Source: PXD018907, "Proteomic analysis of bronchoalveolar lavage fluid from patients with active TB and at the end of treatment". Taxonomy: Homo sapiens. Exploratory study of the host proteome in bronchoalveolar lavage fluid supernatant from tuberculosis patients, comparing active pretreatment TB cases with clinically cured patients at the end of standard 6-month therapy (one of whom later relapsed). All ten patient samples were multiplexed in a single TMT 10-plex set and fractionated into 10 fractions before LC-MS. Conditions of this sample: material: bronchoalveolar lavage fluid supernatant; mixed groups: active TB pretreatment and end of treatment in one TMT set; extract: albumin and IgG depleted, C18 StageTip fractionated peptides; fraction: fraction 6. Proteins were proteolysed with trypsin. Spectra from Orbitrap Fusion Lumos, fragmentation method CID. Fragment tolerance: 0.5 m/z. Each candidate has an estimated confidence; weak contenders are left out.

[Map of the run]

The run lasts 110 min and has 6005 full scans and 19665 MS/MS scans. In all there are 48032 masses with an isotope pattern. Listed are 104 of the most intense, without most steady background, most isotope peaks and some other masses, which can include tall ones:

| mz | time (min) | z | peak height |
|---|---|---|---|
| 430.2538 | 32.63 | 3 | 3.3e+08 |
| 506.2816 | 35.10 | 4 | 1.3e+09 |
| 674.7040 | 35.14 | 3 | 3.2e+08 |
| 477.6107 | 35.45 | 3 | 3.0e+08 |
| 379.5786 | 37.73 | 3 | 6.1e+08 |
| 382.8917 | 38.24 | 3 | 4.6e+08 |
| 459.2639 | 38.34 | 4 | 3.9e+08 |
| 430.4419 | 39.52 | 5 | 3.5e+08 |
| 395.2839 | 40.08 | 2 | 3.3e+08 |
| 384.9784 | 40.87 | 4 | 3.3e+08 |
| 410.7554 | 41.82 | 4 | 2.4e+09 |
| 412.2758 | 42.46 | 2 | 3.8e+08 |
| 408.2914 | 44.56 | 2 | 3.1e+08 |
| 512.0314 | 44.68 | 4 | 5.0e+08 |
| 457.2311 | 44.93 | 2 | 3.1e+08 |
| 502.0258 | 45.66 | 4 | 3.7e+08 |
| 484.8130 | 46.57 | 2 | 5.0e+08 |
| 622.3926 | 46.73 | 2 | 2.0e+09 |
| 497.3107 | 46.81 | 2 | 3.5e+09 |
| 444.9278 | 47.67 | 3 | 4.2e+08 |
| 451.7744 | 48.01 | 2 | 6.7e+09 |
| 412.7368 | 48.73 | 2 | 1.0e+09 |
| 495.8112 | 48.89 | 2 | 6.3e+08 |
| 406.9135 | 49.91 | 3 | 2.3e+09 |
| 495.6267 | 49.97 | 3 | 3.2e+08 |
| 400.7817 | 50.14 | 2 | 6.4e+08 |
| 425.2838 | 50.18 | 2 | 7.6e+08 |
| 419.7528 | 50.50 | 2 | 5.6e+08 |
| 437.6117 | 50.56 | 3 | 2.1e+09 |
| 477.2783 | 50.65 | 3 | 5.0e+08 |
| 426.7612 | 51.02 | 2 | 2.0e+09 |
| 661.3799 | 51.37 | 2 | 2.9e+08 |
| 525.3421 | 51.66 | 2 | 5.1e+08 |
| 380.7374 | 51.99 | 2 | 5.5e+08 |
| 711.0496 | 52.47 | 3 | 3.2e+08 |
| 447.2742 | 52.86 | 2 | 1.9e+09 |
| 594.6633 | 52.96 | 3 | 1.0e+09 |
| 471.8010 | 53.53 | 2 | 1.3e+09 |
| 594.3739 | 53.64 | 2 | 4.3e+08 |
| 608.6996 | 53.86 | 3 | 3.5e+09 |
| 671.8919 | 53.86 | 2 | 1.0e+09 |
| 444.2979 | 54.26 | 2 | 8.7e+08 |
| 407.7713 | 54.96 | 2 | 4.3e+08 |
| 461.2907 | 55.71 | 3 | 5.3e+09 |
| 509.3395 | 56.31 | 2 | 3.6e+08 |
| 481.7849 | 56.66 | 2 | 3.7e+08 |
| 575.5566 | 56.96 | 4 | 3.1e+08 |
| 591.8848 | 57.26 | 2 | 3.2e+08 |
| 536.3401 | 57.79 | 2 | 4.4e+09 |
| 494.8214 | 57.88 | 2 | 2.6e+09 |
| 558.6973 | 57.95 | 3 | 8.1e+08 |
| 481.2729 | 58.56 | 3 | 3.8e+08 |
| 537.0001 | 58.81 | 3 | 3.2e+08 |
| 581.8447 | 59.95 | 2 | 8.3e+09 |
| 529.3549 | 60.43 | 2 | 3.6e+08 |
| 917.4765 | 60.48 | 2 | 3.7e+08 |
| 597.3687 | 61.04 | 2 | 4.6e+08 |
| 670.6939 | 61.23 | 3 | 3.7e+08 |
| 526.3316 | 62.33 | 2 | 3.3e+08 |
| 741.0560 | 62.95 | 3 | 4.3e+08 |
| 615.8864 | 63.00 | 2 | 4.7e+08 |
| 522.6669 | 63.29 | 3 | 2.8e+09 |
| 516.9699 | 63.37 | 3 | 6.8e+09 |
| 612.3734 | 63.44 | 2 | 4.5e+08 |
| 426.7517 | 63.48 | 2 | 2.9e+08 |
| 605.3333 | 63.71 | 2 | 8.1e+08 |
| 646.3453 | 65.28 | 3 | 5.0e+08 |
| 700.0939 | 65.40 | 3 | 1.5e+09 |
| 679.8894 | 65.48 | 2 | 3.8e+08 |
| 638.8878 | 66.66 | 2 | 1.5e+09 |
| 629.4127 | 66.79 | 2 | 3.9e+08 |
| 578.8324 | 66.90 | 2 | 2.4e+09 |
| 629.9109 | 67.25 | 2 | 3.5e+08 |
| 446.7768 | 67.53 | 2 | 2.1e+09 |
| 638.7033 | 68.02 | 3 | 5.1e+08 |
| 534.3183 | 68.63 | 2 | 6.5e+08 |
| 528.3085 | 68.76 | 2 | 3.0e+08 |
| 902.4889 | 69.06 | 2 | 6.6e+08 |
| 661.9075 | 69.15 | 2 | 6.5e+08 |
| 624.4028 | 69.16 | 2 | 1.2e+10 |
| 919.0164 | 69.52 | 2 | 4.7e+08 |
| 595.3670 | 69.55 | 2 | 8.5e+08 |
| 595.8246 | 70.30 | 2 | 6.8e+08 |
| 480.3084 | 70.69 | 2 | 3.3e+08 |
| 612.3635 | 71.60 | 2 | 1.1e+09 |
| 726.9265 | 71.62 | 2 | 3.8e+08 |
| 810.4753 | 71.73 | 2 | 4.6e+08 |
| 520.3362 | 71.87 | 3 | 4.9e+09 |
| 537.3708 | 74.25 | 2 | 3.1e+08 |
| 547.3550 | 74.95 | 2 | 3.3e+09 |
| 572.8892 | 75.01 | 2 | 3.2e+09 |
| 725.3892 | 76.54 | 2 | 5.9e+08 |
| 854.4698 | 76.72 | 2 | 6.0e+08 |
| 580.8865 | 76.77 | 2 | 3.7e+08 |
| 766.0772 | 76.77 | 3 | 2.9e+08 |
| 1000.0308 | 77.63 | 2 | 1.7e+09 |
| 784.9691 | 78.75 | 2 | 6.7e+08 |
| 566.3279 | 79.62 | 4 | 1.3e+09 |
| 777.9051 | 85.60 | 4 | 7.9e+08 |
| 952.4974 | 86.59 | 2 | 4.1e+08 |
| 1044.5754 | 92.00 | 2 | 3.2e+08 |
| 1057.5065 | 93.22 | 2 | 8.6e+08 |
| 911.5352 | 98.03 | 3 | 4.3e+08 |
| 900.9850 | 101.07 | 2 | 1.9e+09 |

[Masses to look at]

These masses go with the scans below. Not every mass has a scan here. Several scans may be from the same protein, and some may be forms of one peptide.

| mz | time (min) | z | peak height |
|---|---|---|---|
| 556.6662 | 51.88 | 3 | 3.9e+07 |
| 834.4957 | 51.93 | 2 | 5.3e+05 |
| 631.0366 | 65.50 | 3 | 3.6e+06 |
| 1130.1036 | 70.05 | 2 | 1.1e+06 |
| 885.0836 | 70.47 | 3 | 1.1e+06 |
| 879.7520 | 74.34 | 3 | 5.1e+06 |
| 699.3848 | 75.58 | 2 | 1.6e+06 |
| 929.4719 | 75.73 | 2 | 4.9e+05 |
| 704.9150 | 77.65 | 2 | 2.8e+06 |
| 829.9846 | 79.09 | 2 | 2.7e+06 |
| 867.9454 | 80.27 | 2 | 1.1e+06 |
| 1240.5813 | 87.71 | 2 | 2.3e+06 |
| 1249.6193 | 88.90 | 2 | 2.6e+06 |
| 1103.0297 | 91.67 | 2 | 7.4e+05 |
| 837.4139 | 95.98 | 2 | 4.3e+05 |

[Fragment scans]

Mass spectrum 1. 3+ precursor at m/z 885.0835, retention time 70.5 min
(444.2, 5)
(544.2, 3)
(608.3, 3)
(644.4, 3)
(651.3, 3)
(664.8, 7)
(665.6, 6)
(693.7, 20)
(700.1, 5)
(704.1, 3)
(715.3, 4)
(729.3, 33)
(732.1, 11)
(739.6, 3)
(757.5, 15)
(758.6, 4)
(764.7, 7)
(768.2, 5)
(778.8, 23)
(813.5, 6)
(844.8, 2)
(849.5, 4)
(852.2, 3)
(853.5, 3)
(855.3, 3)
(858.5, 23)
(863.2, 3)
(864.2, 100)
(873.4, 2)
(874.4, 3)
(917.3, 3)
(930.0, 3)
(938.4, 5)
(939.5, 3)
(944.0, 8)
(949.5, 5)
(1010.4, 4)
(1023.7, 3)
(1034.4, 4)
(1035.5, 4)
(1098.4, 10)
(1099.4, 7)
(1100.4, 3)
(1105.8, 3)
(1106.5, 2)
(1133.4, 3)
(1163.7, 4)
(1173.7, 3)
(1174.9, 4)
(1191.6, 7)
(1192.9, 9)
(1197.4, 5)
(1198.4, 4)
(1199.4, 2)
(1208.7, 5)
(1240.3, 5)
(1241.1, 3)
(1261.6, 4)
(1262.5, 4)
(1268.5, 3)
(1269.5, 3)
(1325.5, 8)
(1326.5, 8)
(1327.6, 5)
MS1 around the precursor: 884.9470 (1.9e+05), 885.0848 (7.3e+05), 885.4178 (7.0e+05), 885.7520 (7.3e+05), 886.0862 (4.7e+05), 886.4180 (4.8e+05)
Interpreted peaks:
b2: 444.2
y5: 608.3
b4: 644.4
b11++: 693.7
b12++: 729.3
y13++: 732.1
b5: 757.5
b5 isotope: 758.6
y6: 768.2
b13++: 778.8
b14++: 858.5
y8: 938.4
y8 isotope: 939.5
b16++: 944.0
y9: 1098.4
y9 isotope: 1099.4
b9: 1191.6
y10: 1197.4
y10 isotope: 1198.4
y11: 1268.5
y11 isotope: 1269.5
y12: 1325.5
y12 isotope: 1326.5
Peptide call: [+229.1629]-VDVTLPSSYHGAVC[+57.0215]GLC[+57.0215]GNM[+15.9949]DR
Confidence: almost certain
Protein: IgGFc-binding protein (FCGBP, Q9Y6R7)

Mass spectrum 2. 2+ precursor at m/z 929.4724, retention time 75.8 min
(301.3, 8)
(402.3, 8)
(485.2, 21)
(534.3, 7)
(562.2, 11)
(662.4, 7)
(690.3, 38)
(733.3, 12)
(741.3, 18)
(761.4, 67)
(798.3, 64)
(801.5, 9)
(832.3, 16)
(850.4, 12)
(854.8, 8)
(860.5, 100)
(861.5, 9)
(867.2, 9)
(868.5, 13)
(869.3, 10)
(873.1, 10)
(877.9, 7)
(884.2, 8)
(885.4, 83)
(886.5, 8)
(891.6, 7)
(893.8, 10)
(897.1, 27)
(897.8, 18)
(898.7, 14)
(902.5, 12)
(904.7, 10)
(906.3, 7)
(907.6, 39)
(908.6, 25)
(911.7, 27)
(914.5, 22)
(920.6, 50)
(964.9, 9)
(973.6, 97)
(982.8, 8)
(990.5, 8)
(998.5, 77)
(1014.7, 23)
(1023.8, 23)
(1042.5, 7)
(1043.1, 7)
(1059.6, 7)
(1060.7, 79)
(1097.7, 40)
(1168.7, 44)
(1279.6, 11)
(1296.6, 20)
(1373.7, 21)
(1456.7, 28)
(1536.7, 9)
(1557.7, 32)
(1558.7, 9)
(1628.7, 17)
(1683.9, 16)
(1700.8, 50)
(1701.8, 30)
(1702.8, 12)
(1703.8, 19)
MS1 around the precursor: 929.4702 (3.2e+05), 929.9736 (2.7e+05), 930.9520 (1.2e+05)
Interpreted peaks:
b1: 301.3
b2: 402.3
y3: 485.2
a3: 534.3
b3: 562.2
a4: 662.4
b4: 690.3
a5: 733.3
b5: 761.4
y6: 798.3
b6: 860.5
b6 isotope: 861.5
y7-NH3: 868.5
y7: 885.4
y7 isotope: 886.5
p-H2O++: 920.6
b7: 973.6
y8: 998.5
b8-H2O: 1042.5
b8: 1060.7
y9: 1097.7
y10: 1168.7
y11-NH3: 1279.6
y11: 1296.6
b11: 1373.7
y12: 1456.7
b12: 1536.7
y13: 1557.7
y13 isotope: 1558.7
b13: 1683.9
Peptide call: [+229.1629]-ATC[+57.0215]QAVLSPSEYFR
Confidence: almost certain
Protein: IgGFc-binding protein (FCGBP, Q9Y6R7)

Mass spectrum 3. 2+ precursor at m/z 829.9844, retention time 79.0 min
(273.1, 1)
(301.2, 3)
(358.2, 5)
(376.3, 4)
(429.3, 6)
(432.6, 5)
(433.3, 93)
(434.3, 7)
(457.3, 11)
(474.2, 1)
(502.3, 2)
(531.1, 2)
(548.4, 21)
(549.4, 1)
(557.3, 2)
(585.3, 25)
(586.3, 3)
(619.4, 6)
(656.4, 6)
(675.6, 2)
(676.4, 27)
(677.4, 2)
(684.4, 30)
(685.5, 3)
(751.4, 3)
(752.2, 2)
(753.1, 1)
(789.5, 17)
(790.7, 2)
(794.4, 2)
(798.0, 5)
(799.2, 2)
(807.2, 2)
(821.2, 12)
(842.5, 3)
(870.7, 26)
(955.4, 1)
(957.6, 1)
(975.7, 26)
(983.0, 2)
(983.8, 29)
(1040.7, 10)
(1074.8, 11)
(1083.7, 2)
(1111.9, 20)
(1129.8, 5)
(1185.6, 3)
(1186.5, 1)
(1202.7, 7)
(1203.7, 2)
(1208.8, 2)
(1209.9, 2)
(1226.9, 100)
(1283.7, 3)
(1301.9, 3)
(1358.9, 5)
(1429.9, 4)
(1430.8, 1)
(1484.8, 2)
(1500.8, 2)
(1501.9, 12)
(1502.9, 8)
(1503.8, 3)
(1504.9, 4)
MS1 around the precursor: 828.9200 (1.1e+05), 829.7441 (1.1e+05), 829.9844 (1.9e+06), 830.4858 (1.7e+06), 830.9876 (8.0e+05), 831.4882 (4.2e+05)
Interpreted peaks:
b1: 301.2
y1: 376.3
a3: 429.3
y2: 433.3
y2 isotope: 434.3
b3: 457.3
y3: 548.4
y3 isotope: 549.4
a4: 557.3
b4: 585.3
b4 isotope: 586.3
y4: 619.4
a5: 656.4
y5: 676.4
y5 isotope: 677.4
b5: 684.4
b5 isotope: 685.5
y6: 789.5
y6 isotope: 790.7
p-H2O++: 821.2
a6: 842.5
b6: 870.7
y7: 975.7
b7: 983.8
b8: 1040.7
y8: 1074.8
b9: 1111.9
y9-NH3: 1185.6
y9-NH3 isotope: 1186.5
y9: 1202.7
y9 isotope: 1203.7
b10: 1226.9
b11: 1283.7
y10: 1301.9
y11: 1358.9
Peptide call: [+229.1629]-AGVQVWLGAN[+0.9840]GK[+229.1629]
Confidence: almost certain
Protein: IgGFc-binding protein (FCGBP, Q9Y6R7)

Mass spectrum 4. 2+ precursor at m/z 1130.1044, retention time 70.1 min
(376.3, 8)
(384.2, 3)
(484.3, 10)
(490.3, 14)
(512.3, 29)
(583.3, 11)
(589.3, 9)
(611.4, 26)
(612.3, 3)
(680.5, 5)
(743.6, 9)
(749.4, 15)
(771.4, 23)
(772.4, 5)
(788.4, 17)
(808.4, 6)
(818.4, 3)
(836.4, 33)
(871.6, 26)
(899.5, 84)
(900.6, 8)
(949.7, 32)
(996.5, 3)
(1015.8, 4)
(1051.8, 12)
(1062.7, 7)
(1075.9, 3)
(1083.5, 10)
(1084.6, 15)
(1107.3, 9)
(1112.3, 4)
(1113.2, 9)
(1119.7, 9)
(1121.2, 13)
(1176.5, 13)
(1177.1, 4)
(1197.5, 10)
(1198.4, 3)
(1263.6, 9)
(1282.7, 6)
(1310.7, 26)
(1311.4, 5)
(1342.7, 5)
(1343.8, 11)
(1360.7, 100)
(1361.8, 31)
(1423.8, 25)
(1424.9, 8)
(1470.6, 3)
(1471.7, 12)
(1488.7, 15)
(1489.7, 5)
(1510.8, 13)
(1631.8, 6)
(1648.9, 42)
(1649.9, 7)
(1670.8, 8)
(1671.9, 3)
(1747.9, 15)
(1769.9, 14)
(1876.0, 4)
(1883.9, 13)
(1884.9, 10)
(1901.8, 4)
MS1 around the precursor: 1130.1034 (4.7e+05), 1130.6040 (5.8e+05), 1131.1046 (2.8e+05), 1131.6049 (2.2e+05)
Interpreted peaks:
y1: 376.3
b2: 384.2
a3: 484.3
y2: 490.3
b3: 512.3
a4: 583.3
y3: 589.3
b4: 611.4
b4 isotope: 612.3
y4: 749.4
b5: 771.4
b5 isotope: 772.4
y5-H2O: 818.4
y5: 836.4
a6: 871.6
b6: 899.5
b6 isotope: 900.6
y6: 949.7
b7: 996.5
y7: 1062.7
b8: 1083.5
y8: 1119.7
p-H2O++: 1121.2
y9: 1176.5
b10: 1197.5
b10 isotope: 1198.4
y10: 1263.6
a11: 1282.7
b11: 1310.7
y11-H2O: 1342.7
y11-NH3: 1343.8
y11: 1360.7
y11 isotope: 1361.8
b12: 1423.8
b12 isotope: 1424.9
y12-NH3: 1471.7
y12: 1488.7
y12 isotope: 1489.7
b13: 1510.8
y13-NH3: 1631.8
y13: 1648.9
y13 isotope: 1649.9
b14: 1670.8
b14 isotope: 1671.9
y14: 1747.9
b15: 1769.9
y15: 1876.0
b16: 1883.9
b16 isotope: 1884.9
Peptide call: [+229.1629]-PGQVC[+57.0215]QPSGGILSC[+57.0215]VNK[+229.1629]
Confidence: almost certain
Protein: IgGFc-binding protein (FCGBP, Q9Y6R7)

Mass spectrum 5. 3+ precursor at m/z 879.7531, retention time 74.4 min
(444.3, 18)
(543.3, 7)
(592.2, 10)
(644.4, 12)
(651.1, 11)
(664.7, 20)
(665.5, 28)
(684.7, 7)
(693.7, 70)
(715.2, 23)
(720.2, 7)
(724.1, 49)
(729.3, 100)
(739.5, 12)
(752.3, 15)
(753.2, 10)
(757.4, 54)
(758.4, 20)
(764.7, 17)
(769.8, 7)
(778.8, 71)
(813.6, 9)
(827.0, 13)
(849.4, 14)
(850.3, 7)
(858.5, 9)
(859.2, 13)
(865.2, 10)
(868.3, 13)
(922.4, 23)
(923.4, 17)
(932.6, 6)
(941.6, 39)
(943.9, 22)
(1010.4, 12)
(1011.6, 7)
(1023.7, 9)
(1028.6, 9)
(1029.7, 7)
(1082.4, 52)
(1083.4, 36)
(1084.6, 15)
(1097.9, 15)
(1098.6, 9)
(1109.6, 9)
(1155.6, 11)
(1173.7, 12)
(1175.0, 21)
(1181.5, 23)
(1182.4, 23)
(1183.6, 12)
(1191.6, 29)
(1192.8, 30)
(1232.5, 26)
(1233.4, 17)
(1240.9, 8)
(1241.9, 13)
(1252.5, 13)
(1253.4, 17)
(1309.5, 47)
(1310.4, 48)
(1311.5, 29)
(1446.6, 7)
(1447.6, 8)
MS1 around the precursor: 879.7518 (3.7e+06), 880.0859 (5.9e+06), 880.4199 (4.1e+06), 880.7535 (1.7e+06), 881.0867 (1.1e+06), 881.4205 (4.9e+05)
Compared with scan 1, this peptide measures about 15.99 Da lighter. Shared peaks include that scan's b4, b5, b9, b11++, b12++, b13++, b14++ and b16++. Moved by the same mass: scan 1's y5 to 592.2, y6 to 752.3, y8 to 922.4, y9 to 1082.4, y10 to 1181.5.
Interpreted peaks:
b2: 444.3
b3: 543.3
y5: 592.2
b4: 644.4
b10++: 664.7
b11++: 693.7
y13++: 724.1
b12++: 729.3
b5-H2O: 739.5
y6: 752.3
y6 isotope: 753.2
b5: 757.4
b5 isotope: 758.4
b13++: 778.8
b14++: 858.5
y7: 865.2
y8: 922.4
y8 isotope: 923.4
b7: 941.6
b16++: 943.9
b17++: 1023.7
b8: 1028.6
b8 isotope: 1029.7
y9: 1082.4
y9 isotope: 1083.4
y20++: 1097.9
b9-H2O: 1173.7
b20++: 1175.0
y10: 1181.5
b9: 1191.6
b21++: 1232.5
y11: 1252.5
y12: 1309.5
y12 isotope: 1310.4
y13: 1446.6
Peptide call: [+229.1629]-VDVTLPSSYHGAVC[+57.0215]GLC[+57.0215]GNMDR
Confidence: almost certain
Protein: IgGFc-binding protein (FCGBP, Q9Y6R7)

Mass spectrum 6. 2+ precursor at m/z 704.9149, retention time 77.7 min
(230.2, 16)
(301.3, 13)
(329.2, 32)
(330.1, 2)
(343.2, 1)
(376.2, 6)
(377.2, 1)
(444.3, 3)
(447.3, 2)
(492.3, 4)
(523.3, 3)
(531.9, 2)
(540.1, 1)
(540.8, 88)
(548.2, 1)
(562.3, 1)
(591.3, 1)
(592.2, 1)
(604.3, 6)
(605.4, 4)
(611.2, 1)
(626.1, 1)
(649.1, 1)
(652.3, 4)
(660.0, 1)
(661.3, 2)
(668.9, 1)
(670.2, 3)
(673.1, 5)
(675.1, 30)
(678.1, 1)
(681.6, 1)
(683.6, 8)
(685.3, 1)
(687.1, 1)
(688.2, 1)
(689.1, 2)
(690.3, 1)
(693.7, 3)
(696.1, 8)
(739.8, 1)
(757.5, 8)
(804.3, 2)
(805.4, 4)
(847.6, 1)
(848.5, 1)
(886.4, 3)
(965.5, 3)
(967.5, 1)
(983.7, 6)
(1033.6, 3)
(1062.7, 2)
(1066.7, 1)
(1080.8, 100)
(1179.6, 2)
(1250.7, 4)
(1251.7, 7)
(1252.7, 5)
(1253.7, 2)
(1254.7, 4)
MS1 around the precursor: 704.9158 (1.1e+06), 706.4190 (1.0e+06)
Interpreted peaks:
a1: 301.3
b1: 329.2
y1: 376.2
y1 isotope: 377.2
y6++: 492.3
y7++: 540.8
y3: 670.2
p-H2O++: 696.1
y4: 757.5
y6-H2O: 965.5
y6: 983.7
b7: 1033.6
y7: 1080.8
Peptide call: [+229.1629]-VPPESFFK[+229.1629]
Confidence: almost certain
Protein: IgGFc-binding protein (FCGBP, Q9Y6R7)

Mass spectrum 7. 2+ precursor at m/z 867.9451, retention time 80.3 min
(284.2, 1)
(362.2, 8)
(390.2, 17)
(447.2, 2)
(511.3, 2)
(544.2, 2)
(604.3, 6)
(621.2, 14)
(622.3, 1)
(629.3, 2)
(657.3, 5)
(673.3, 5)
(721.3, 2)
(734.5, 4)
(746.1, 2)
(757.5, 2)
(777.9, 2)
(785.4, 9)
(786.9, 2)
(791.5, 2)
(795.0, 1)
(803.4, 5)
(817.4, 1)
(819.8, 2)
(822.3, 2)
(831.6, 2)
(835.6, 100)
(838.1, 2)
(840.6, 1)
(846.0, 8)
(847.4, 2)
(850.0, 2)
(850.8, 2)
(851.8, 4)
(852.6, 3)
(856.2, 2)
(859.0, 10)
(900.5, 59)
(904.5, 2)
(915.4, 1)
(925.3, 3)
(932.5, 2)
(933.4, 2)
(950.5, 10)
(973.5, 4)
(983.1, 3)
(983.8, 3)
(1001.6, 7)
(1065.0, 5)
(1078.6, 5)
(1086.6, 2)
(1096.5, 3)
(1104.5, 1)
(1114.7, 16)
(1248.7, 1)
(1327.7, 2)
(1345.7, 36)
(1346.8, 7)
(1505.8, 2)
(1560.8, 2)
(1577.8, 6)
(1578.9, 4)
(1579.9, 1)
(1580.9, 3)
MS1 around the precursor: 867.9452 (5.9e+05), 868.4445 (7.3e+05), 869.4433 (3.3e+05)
Interpreted peaks:
a1: 362.2
b1: 390.2
b3: 544.2
y4-NH3: 604.3
y4: 621.2
y4 isotope: 622.3
b4: 657.3
y11++: 673.3
y5: 734.5
a5: 757.5
b5: 785.4
y6-H2O: 817.4
y6: 835.6
p-H2O++: 859.0
b6: 900.5
y7-H2O: 932.5
y7: 950.5
a7: 973.5
b7: 1001.6
y8: 1078.6
b8-H2O: 1096.5
b8: 1114.7
y11-H2O: 1327.7
y11: 1345.7
y11 isotope: 1346.8
b11: 1560.8
Peptide call: [+229.1629]-C[+57.0215]PGLQN[+0.9840]TIPWYR
Confidence: almost certain
Protein: IgGFc-binding protein (FCGBP, Q9Y6R7)

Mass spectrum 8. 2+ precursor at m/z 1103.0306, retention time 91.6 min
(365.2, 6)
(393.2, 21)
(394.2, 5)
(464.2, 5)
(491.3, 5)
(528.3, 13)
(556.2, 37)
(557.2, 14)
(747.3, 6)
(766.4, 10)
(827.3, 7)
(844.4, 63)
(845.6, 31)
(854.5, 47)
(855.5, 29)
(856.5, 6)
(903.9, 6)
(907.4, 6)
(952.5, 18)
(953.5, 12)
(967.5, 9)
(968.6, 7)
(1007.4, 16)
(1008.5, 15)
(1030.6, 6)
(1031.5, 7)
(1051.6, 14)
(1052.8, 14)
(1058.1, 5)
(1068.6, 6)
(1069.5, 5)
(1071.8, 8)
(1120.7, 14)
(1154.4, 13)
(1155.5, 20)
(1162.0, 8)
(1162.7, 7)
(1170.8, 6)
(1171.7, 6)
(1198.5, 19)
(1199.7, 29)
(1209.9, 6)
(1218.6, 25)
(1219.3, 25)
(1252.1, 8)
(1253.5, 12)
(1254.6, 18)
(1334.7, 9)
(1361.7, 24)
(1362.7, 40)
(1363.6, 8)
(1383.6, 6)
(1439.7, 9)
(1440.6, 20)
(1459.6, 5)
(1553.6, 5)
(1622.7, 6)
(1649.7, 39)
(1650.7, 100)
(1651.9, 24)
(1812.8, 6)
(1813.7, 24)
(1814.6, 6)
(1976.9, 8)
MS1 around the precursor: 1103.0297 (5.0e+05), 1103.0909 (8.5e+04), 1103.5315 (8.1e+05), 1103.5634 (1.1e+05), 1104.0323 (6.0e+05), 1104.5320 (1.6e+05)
Interpreted peaks:
a1: 365.2
b1: 393.2
b1 isotope: 394.2
y3: 464.2
a2: 528.3
b2: 556.2
b2 isotope: 557.2
y6: 747.3
b4: 766.4
y7-NH3: 827.3
y7: 844.4
y7 isotope: 845.6
y15++: 907.4
b6: 952.5
b6 isotope: 953.5
y8: 1007.4
b7: 1051.6
y9: 1154.4
b8: 1198.5
y10: 1253.5
b9: 1361.7
y12: 1439.7
b10-H2O: 1440.6
y14: 1649.7
y15: 1812.8
Peptide call: [+229.1629]-YYPLGEVFYPGPEC[+57.0215]ER
Confidence: almost certain
Protein: IgGFc-binding protein (FCGBP, Q9Y6R7)

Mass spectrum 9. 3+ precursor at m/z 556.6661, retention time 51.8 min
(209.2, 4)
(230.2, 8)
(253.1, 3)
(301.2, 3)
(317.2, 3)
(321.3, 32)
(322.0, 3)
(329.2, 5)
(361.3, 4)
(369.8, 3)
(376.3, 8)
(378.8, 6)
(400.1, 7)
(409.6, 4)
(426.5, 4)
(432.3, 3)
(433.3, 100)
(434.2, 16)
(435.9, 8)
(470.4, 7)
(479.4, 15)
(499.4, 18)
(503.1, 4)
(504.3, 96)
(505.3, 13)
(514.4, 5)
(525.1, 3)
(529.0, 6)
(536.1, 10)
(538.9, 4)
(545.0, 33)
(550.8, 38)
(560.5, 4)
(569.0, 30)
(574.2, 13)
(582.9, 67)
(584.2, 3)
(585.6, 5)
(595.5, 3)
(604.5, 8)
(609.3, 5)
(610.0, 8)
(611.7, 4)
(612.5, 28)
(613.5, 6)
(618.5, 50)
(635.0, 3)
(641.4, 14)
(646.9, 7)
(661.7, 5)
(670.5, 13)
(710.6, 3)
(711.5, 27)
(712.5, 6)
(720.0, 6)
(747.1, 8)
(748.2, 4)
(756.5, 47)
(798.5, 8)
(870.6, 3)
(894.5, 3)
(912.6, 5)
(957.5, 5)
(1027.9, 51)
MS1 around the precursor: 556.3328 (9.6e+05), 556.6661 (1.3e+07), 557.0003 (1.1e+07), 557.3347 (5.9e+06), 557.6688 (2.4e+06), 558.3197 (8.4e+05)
Interpreted peaks:
a1: 301.2
y4++: 321.3
b1: 329.2
y1: 376.3
y2: 433.3
y2 isotope: 434.2
y6++: 435.9
y7++: 479.4
b3: 499.4
y3: 504.3
y3 isotope: 505.3
b8++: 514.4
y8++: 529.0
p-H2O+++: 550.8
b9-H2O++ or b9-NH3++: 574.2
b9++: 582.9
y9++: 585.6
b4: 612.5
b4 isotope: 613.5
b10++: 618.5
y10++: 635.0
y4: 641.4
b11++: 646.9
y11++: 670.5
b5: 711.5
b5 isotope: 712.5
y5: 756.5
b6: 798.5
y6: 870.6
b7: 912.6
y7: 957.5
Peptide call: [+229.1629]-VAVIVSNDHAGK[+229.1629]
Confidence: almost certain
Protein: IgGFc-binding protein (FCGBP, Q9Y6R7)

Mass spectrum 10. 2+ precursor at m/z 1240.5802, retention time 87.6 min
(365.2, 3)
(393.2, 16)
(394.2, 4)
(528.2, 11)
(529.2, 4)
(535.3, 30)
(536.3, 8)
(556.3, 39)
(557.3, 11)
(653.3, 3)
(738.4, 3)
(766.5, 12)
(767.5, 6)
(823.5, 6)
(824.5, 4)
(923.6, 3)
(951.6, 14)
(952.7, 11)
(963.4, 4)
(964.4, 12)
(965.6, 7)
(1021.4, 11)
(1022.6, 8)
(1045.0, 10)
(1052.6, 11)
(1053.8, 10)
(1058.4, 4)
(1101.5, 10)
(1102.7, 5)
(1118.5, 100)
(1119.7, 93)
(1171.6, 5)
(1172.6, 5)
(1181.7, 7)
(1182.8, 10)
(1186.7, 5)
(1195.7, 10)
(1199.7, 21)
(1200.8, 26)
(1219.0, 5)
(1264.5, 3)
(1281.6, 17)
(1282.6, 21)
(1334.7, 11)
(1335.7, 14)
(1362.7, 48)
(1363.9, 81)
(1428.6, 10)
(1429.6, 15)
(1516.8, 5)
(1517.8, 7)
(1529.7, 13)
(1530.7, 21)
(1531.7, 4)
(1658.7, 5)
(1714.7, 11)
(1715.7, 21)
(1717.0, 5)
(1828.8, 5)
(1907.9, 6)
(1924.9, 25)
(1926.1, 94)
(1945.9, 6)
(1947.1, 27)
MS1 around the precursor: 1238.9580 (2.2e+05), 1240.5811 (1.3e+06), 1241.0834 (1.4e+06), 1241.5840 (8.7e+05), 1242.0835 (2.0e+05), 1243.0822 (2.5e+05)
Interpreted peaks:
a1: 365.2
b1: 393.2
b1 isotope: 394.2
a2: 528.2
y4: 535.3
y4 isotope: 536.3
b2: 556.3
b2 isotope: 557.3
b3: 653.3
a4: 738.4
b4: 766.5
b4 isotope: 767.5
b5: 823.5
b5 isotope: 824.5
a6: 923.6
b6: 951.6
y8: 964.4
y9: 1021.4
b7: 1052.6
y10-NH3: 1101.5
y10-NH3 isotope: 1102.7
y10: 1118.5
a8: 1171.6
b8-H2O: 1181.7
b8: 1199.7
y11-NH3: 1264.5
y11: 1281.6
a9: 1334.7
b9: 1362.7
y12: 1428.6
b11: 1516.8
y13: 1529.7
y15: 1714.7
y17-NH3: 1907.9
y17: 1924.9
b15: 1945.9
Peptide call: [+229.1629]-YYPLGQTFYPGPGC[+57.0215]DSLC[+57.0215]R
Confidence: almost certain
Protein: IgGFc-binding protein (FCGBP, Q9Y6R7)

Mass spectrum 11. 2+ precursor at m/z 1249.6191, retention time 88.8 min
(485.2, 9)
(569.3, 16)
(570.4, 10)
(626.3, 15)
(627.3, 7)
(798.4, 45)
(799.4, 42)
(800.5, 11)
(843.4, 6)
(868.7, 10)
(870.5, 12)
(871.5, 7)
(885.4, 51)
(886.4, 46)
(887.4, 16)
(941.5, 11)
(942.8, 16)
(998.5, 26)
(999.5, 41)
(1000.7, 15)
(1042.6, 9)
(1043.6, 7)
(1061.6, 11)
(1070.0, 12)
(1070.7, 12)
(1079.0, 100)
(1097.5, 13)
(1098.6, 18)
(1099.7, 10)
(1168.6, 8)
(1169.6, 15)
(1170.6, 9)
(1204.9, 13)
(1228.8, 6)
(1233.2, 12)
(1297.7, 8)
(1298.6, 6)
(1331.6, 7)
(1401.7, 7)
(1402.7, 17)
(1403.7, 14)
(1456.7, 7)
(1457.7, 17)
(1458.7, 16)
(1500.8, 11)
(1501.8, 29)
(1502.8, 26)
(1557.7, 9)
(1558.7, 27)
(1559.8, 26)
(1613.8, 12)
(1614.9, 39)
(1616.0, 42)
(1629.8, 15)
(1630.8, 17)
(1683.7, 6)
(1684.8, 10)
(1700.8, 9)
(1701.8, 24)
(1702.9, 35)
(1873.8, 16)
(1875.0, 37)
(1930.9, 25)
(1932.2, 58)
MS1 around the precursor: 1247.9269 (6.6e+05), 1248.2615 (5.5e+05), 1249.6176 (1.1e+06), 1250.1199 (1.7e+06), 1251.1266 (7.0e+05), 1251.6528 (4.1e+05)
Relative to scan 2, this peptide measures about 640.29 Da heavier. The peaks in common include scan 2's y3, y6, y7, y8, y9, y10, y12 and y13. Moved by the same mass: that scan's b1 to 941.5 (b7 here), b2 to 1042.6 (b8 here), b5 to 1401.7 (b11 here), b6 to 1500.8 (b12 here), b7 to 1613.8 (b13 here).
Interpreted peaks:
y3: 485.2
b3: 569.3
b4: 626.3
b4 isotope: 627.3
y6: 798.4
b6: 870.5
b6 isotope: 871.5
y7: 885.4
b7: 941.5
y8: 998.5
b8: 1042.6
b8 isotope: 1043.6
y9: 1097.5
y10: 1168.6
b11: 1401.7
y12: 1456.7
b12: 1500.8
y13: 1557.7
b13: 1613.8
b14-NH3: 1683.7
b14: 1700.8
Peptide call: [+229.1629]-NPQGPFATC[+57.0215]QAVLSPSEYFR
Confidence: almost certain
Protein: IgGFc-binding protein (FCGBP, Q9Y6R7)

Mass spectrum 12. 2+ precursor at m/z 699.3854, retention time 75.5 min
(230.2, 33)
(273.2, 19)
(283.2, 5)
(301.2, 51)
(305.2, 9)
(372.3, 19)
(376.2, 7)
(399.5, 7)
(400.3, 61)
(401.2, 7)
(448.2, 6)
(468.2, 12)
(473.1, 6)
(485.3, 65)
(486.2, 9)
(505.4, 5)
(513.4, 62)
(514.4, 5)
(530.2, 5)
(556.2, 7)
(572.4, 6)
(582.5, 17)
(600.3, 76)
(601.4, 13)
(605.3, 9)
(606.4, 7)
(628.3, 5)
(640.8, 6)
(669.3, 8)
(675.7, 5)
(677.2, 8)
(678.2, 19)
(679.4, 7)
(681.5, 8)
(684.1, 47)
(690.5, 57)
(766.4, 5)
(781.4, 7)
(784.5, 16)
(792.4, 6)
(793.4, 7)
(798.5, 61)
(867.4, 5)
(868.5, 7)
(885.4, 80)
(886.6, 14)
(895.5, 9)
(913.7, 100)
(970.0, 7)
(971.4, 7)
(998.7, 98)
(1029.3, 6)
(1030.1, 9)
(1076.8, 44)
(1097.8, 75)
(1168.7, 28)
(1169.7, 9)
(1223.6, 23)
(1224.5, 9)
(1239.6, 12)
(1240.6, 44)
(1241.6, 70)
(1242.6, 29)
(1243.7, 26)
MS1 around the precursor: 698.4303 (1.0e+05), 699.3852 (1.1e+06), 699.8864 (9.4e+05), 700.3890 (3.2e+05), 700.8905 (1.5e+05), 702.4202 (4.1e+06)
Compared with scan 2, the neutral mass is about 460.17 Da lighter. Shared peaks include scan 2's b1, y3, y6, y7, y8 and y9. Moved by the same mass: that scan's b6 to 400.3 (b2 here), b7 to 513.4 (b3 here), b8 to 600.3 (b4 here), b11 to 913.7 (b7 here), b12 to 1076.8 (b8 here).
Interpreted peaks:
a1: 273.2
b1: 301.2
y2-NH3: 305.2
a2: 372.3
b2: 400.3
b2 isotope: 401.2
y3-NH3: 468.2
y3: 485.3
y3 isotope: 486.2
b3: 513.4
b3 isotope: 514.4
a4: 572.4
b4-H2O: 582.5
b4: 600.3
b4 isotope: 601.4
p-H2O++: 690.5
b6-H2O: 766.4
y6-NH3: 781.4
b6: 784.5
y6: 798.5
y7-H2O: 867.4
y7-NH3: 868.5
y7: 885.4
y7 isotope: 886.6
b7-H2O: 895.5
b7: 913.7
y8: 998.7
b8: 1076.8
y9: 1097.8
b9: 1223.6
b9 isotope: 1224.5
Peptide call: [+229.1629]-AVLSPSEYFR
Confidence: almost certain
Protein: IgGFc-binding protein (FCGBP, Q9Y6R7)

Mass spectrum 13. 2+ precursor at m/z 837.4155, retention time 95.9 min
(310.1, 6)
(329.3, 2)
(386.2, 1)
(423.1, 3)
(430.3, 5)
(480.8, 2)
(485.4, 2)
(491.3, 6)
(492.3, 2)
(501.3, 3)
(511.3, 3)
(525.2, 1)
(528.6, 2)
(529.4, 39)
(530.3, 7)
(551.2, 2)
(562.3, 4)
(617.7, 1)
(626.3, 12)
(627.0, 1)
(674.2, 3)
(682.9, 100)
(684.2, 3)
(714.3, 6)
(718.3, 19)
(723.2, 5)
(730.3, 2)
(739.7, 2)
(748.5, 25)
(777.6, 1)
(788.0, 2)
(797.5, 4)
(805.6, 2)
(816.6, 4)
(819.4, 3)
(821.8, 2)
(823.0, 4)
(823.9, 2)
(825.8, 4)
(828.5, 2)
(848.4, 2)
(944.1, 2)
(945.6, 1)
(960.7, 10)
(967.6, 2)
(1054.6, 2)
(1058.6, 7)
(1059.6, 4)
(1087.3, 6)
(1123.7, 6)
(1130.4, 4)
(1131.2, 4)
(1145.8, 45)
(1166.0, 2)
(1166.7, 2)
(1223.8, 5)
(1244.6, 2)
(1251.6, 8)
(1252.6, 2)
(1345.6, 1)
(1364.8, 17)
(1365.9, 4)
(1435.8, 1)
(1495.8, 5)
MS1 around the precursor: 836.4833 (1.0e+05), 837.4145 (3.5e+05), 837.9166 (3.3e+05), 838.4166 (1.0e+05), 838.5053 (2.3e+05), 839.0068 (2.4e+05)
Interpreted peaks:
y2: 310.1
y3: 423.1
b2: 430.3
a3: 501.3
b3-H2O: 511.3
b3: 529.4
b3 isotope: 530.3
y4: 551.2
b4: 626.3
y5: 714.3
b6: 797.5
p-H2O++: 828.5
b7: 960.7
b8: 1123.7
a9: 1223.8
b9: 1251.6
b9 isotope: 1252.6
b10: 1364.8
b10 isotope: 1365.9
b11: 1495.8
Peptide call: [+229.1629]-VTVPGNYYQLMC[+57.0215]
Confidence: almost certain
Protein: IgGFc-binding protein (FCGBP, Q9Y6R7)

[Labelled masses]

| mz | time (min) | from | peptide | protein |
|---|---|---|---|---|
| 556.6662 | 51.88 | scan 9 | [+229.1629]-VAVIVSNDHAGK[+229.1629] | FCGBP |
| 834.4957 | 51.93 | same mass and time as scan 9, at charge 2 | [+229.1629]-VAVIVSNDHAGK[+229.1629] | FCGBP |
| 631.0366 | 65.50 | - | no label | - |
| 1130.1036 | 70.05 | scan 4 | [+229.1629]-PGQVC[+57.0215]QPSGGILSC[+57.0215]VNK[+229.1629] | FCGBP |
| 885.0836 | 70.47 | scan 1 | [+229.1629]-VDVTLPSSYHGAVC[+57.0215]GLC[+57.0215]GNM[+15.9949]DR | FCGBP |
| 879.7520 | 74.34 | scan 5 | [+229.1629]-VDVTLPSSYHGAVC[+57.0215]GLC[+57.0215]GNMDR | FCGBP |
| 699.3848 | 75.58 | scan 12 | [+229.1629]-AVLSPSEYFR | FCGBP |
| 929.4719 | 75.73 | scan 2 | [+229.1629]-ATC[+57.0215]QAVLSPSEYFR | FCGBP |
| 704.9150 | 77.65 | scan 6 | [+229.1629]-VPPESFFK[+229.1629] | FCGBP |
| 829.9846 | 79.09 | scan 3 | [+229.1629]-AGVQVWLGAN[+0.9840]GK[+229.1629] | FCGBP |
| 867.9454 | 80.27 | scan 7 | [+229.1629]-C[+57.0215]PGLQN[+0.9840]TIPWYR | FCGBP |
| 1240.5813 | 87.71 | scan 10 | [+229.1629]-YYPLGQTFYPGPGC[+57.0215]DSLC[+57.0215]R | FCGBP |
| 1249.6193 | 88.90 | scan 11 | [+229.1629]-NPQGPFATC[+57.0215]QAVLSPSEYFR | FCGBP |
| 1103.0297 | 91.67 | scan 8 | [+229.1629]-YYPLGEVFYPGPEC[+57.0215]ER | FCGBP |
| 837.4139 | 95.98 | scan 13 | [+229.1629]-VTVPGNYYQLMC[+57.0215] | FCGBP |

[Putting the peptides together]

- Scans 1, 2, 3, 4, 5, 6, 7, 8, 9, 10, 11, 12 and 13: 12 peptides of IgGFc-binding protein (FCGBP, Q9Y6R7). These scans cover residues 1799-1820, 1896-1903, 2398-2416, 2577-2588, 2827-2843, 4800-4815, 5055-5074, 5265-5276 and 5344-5367 of its 5405 residues.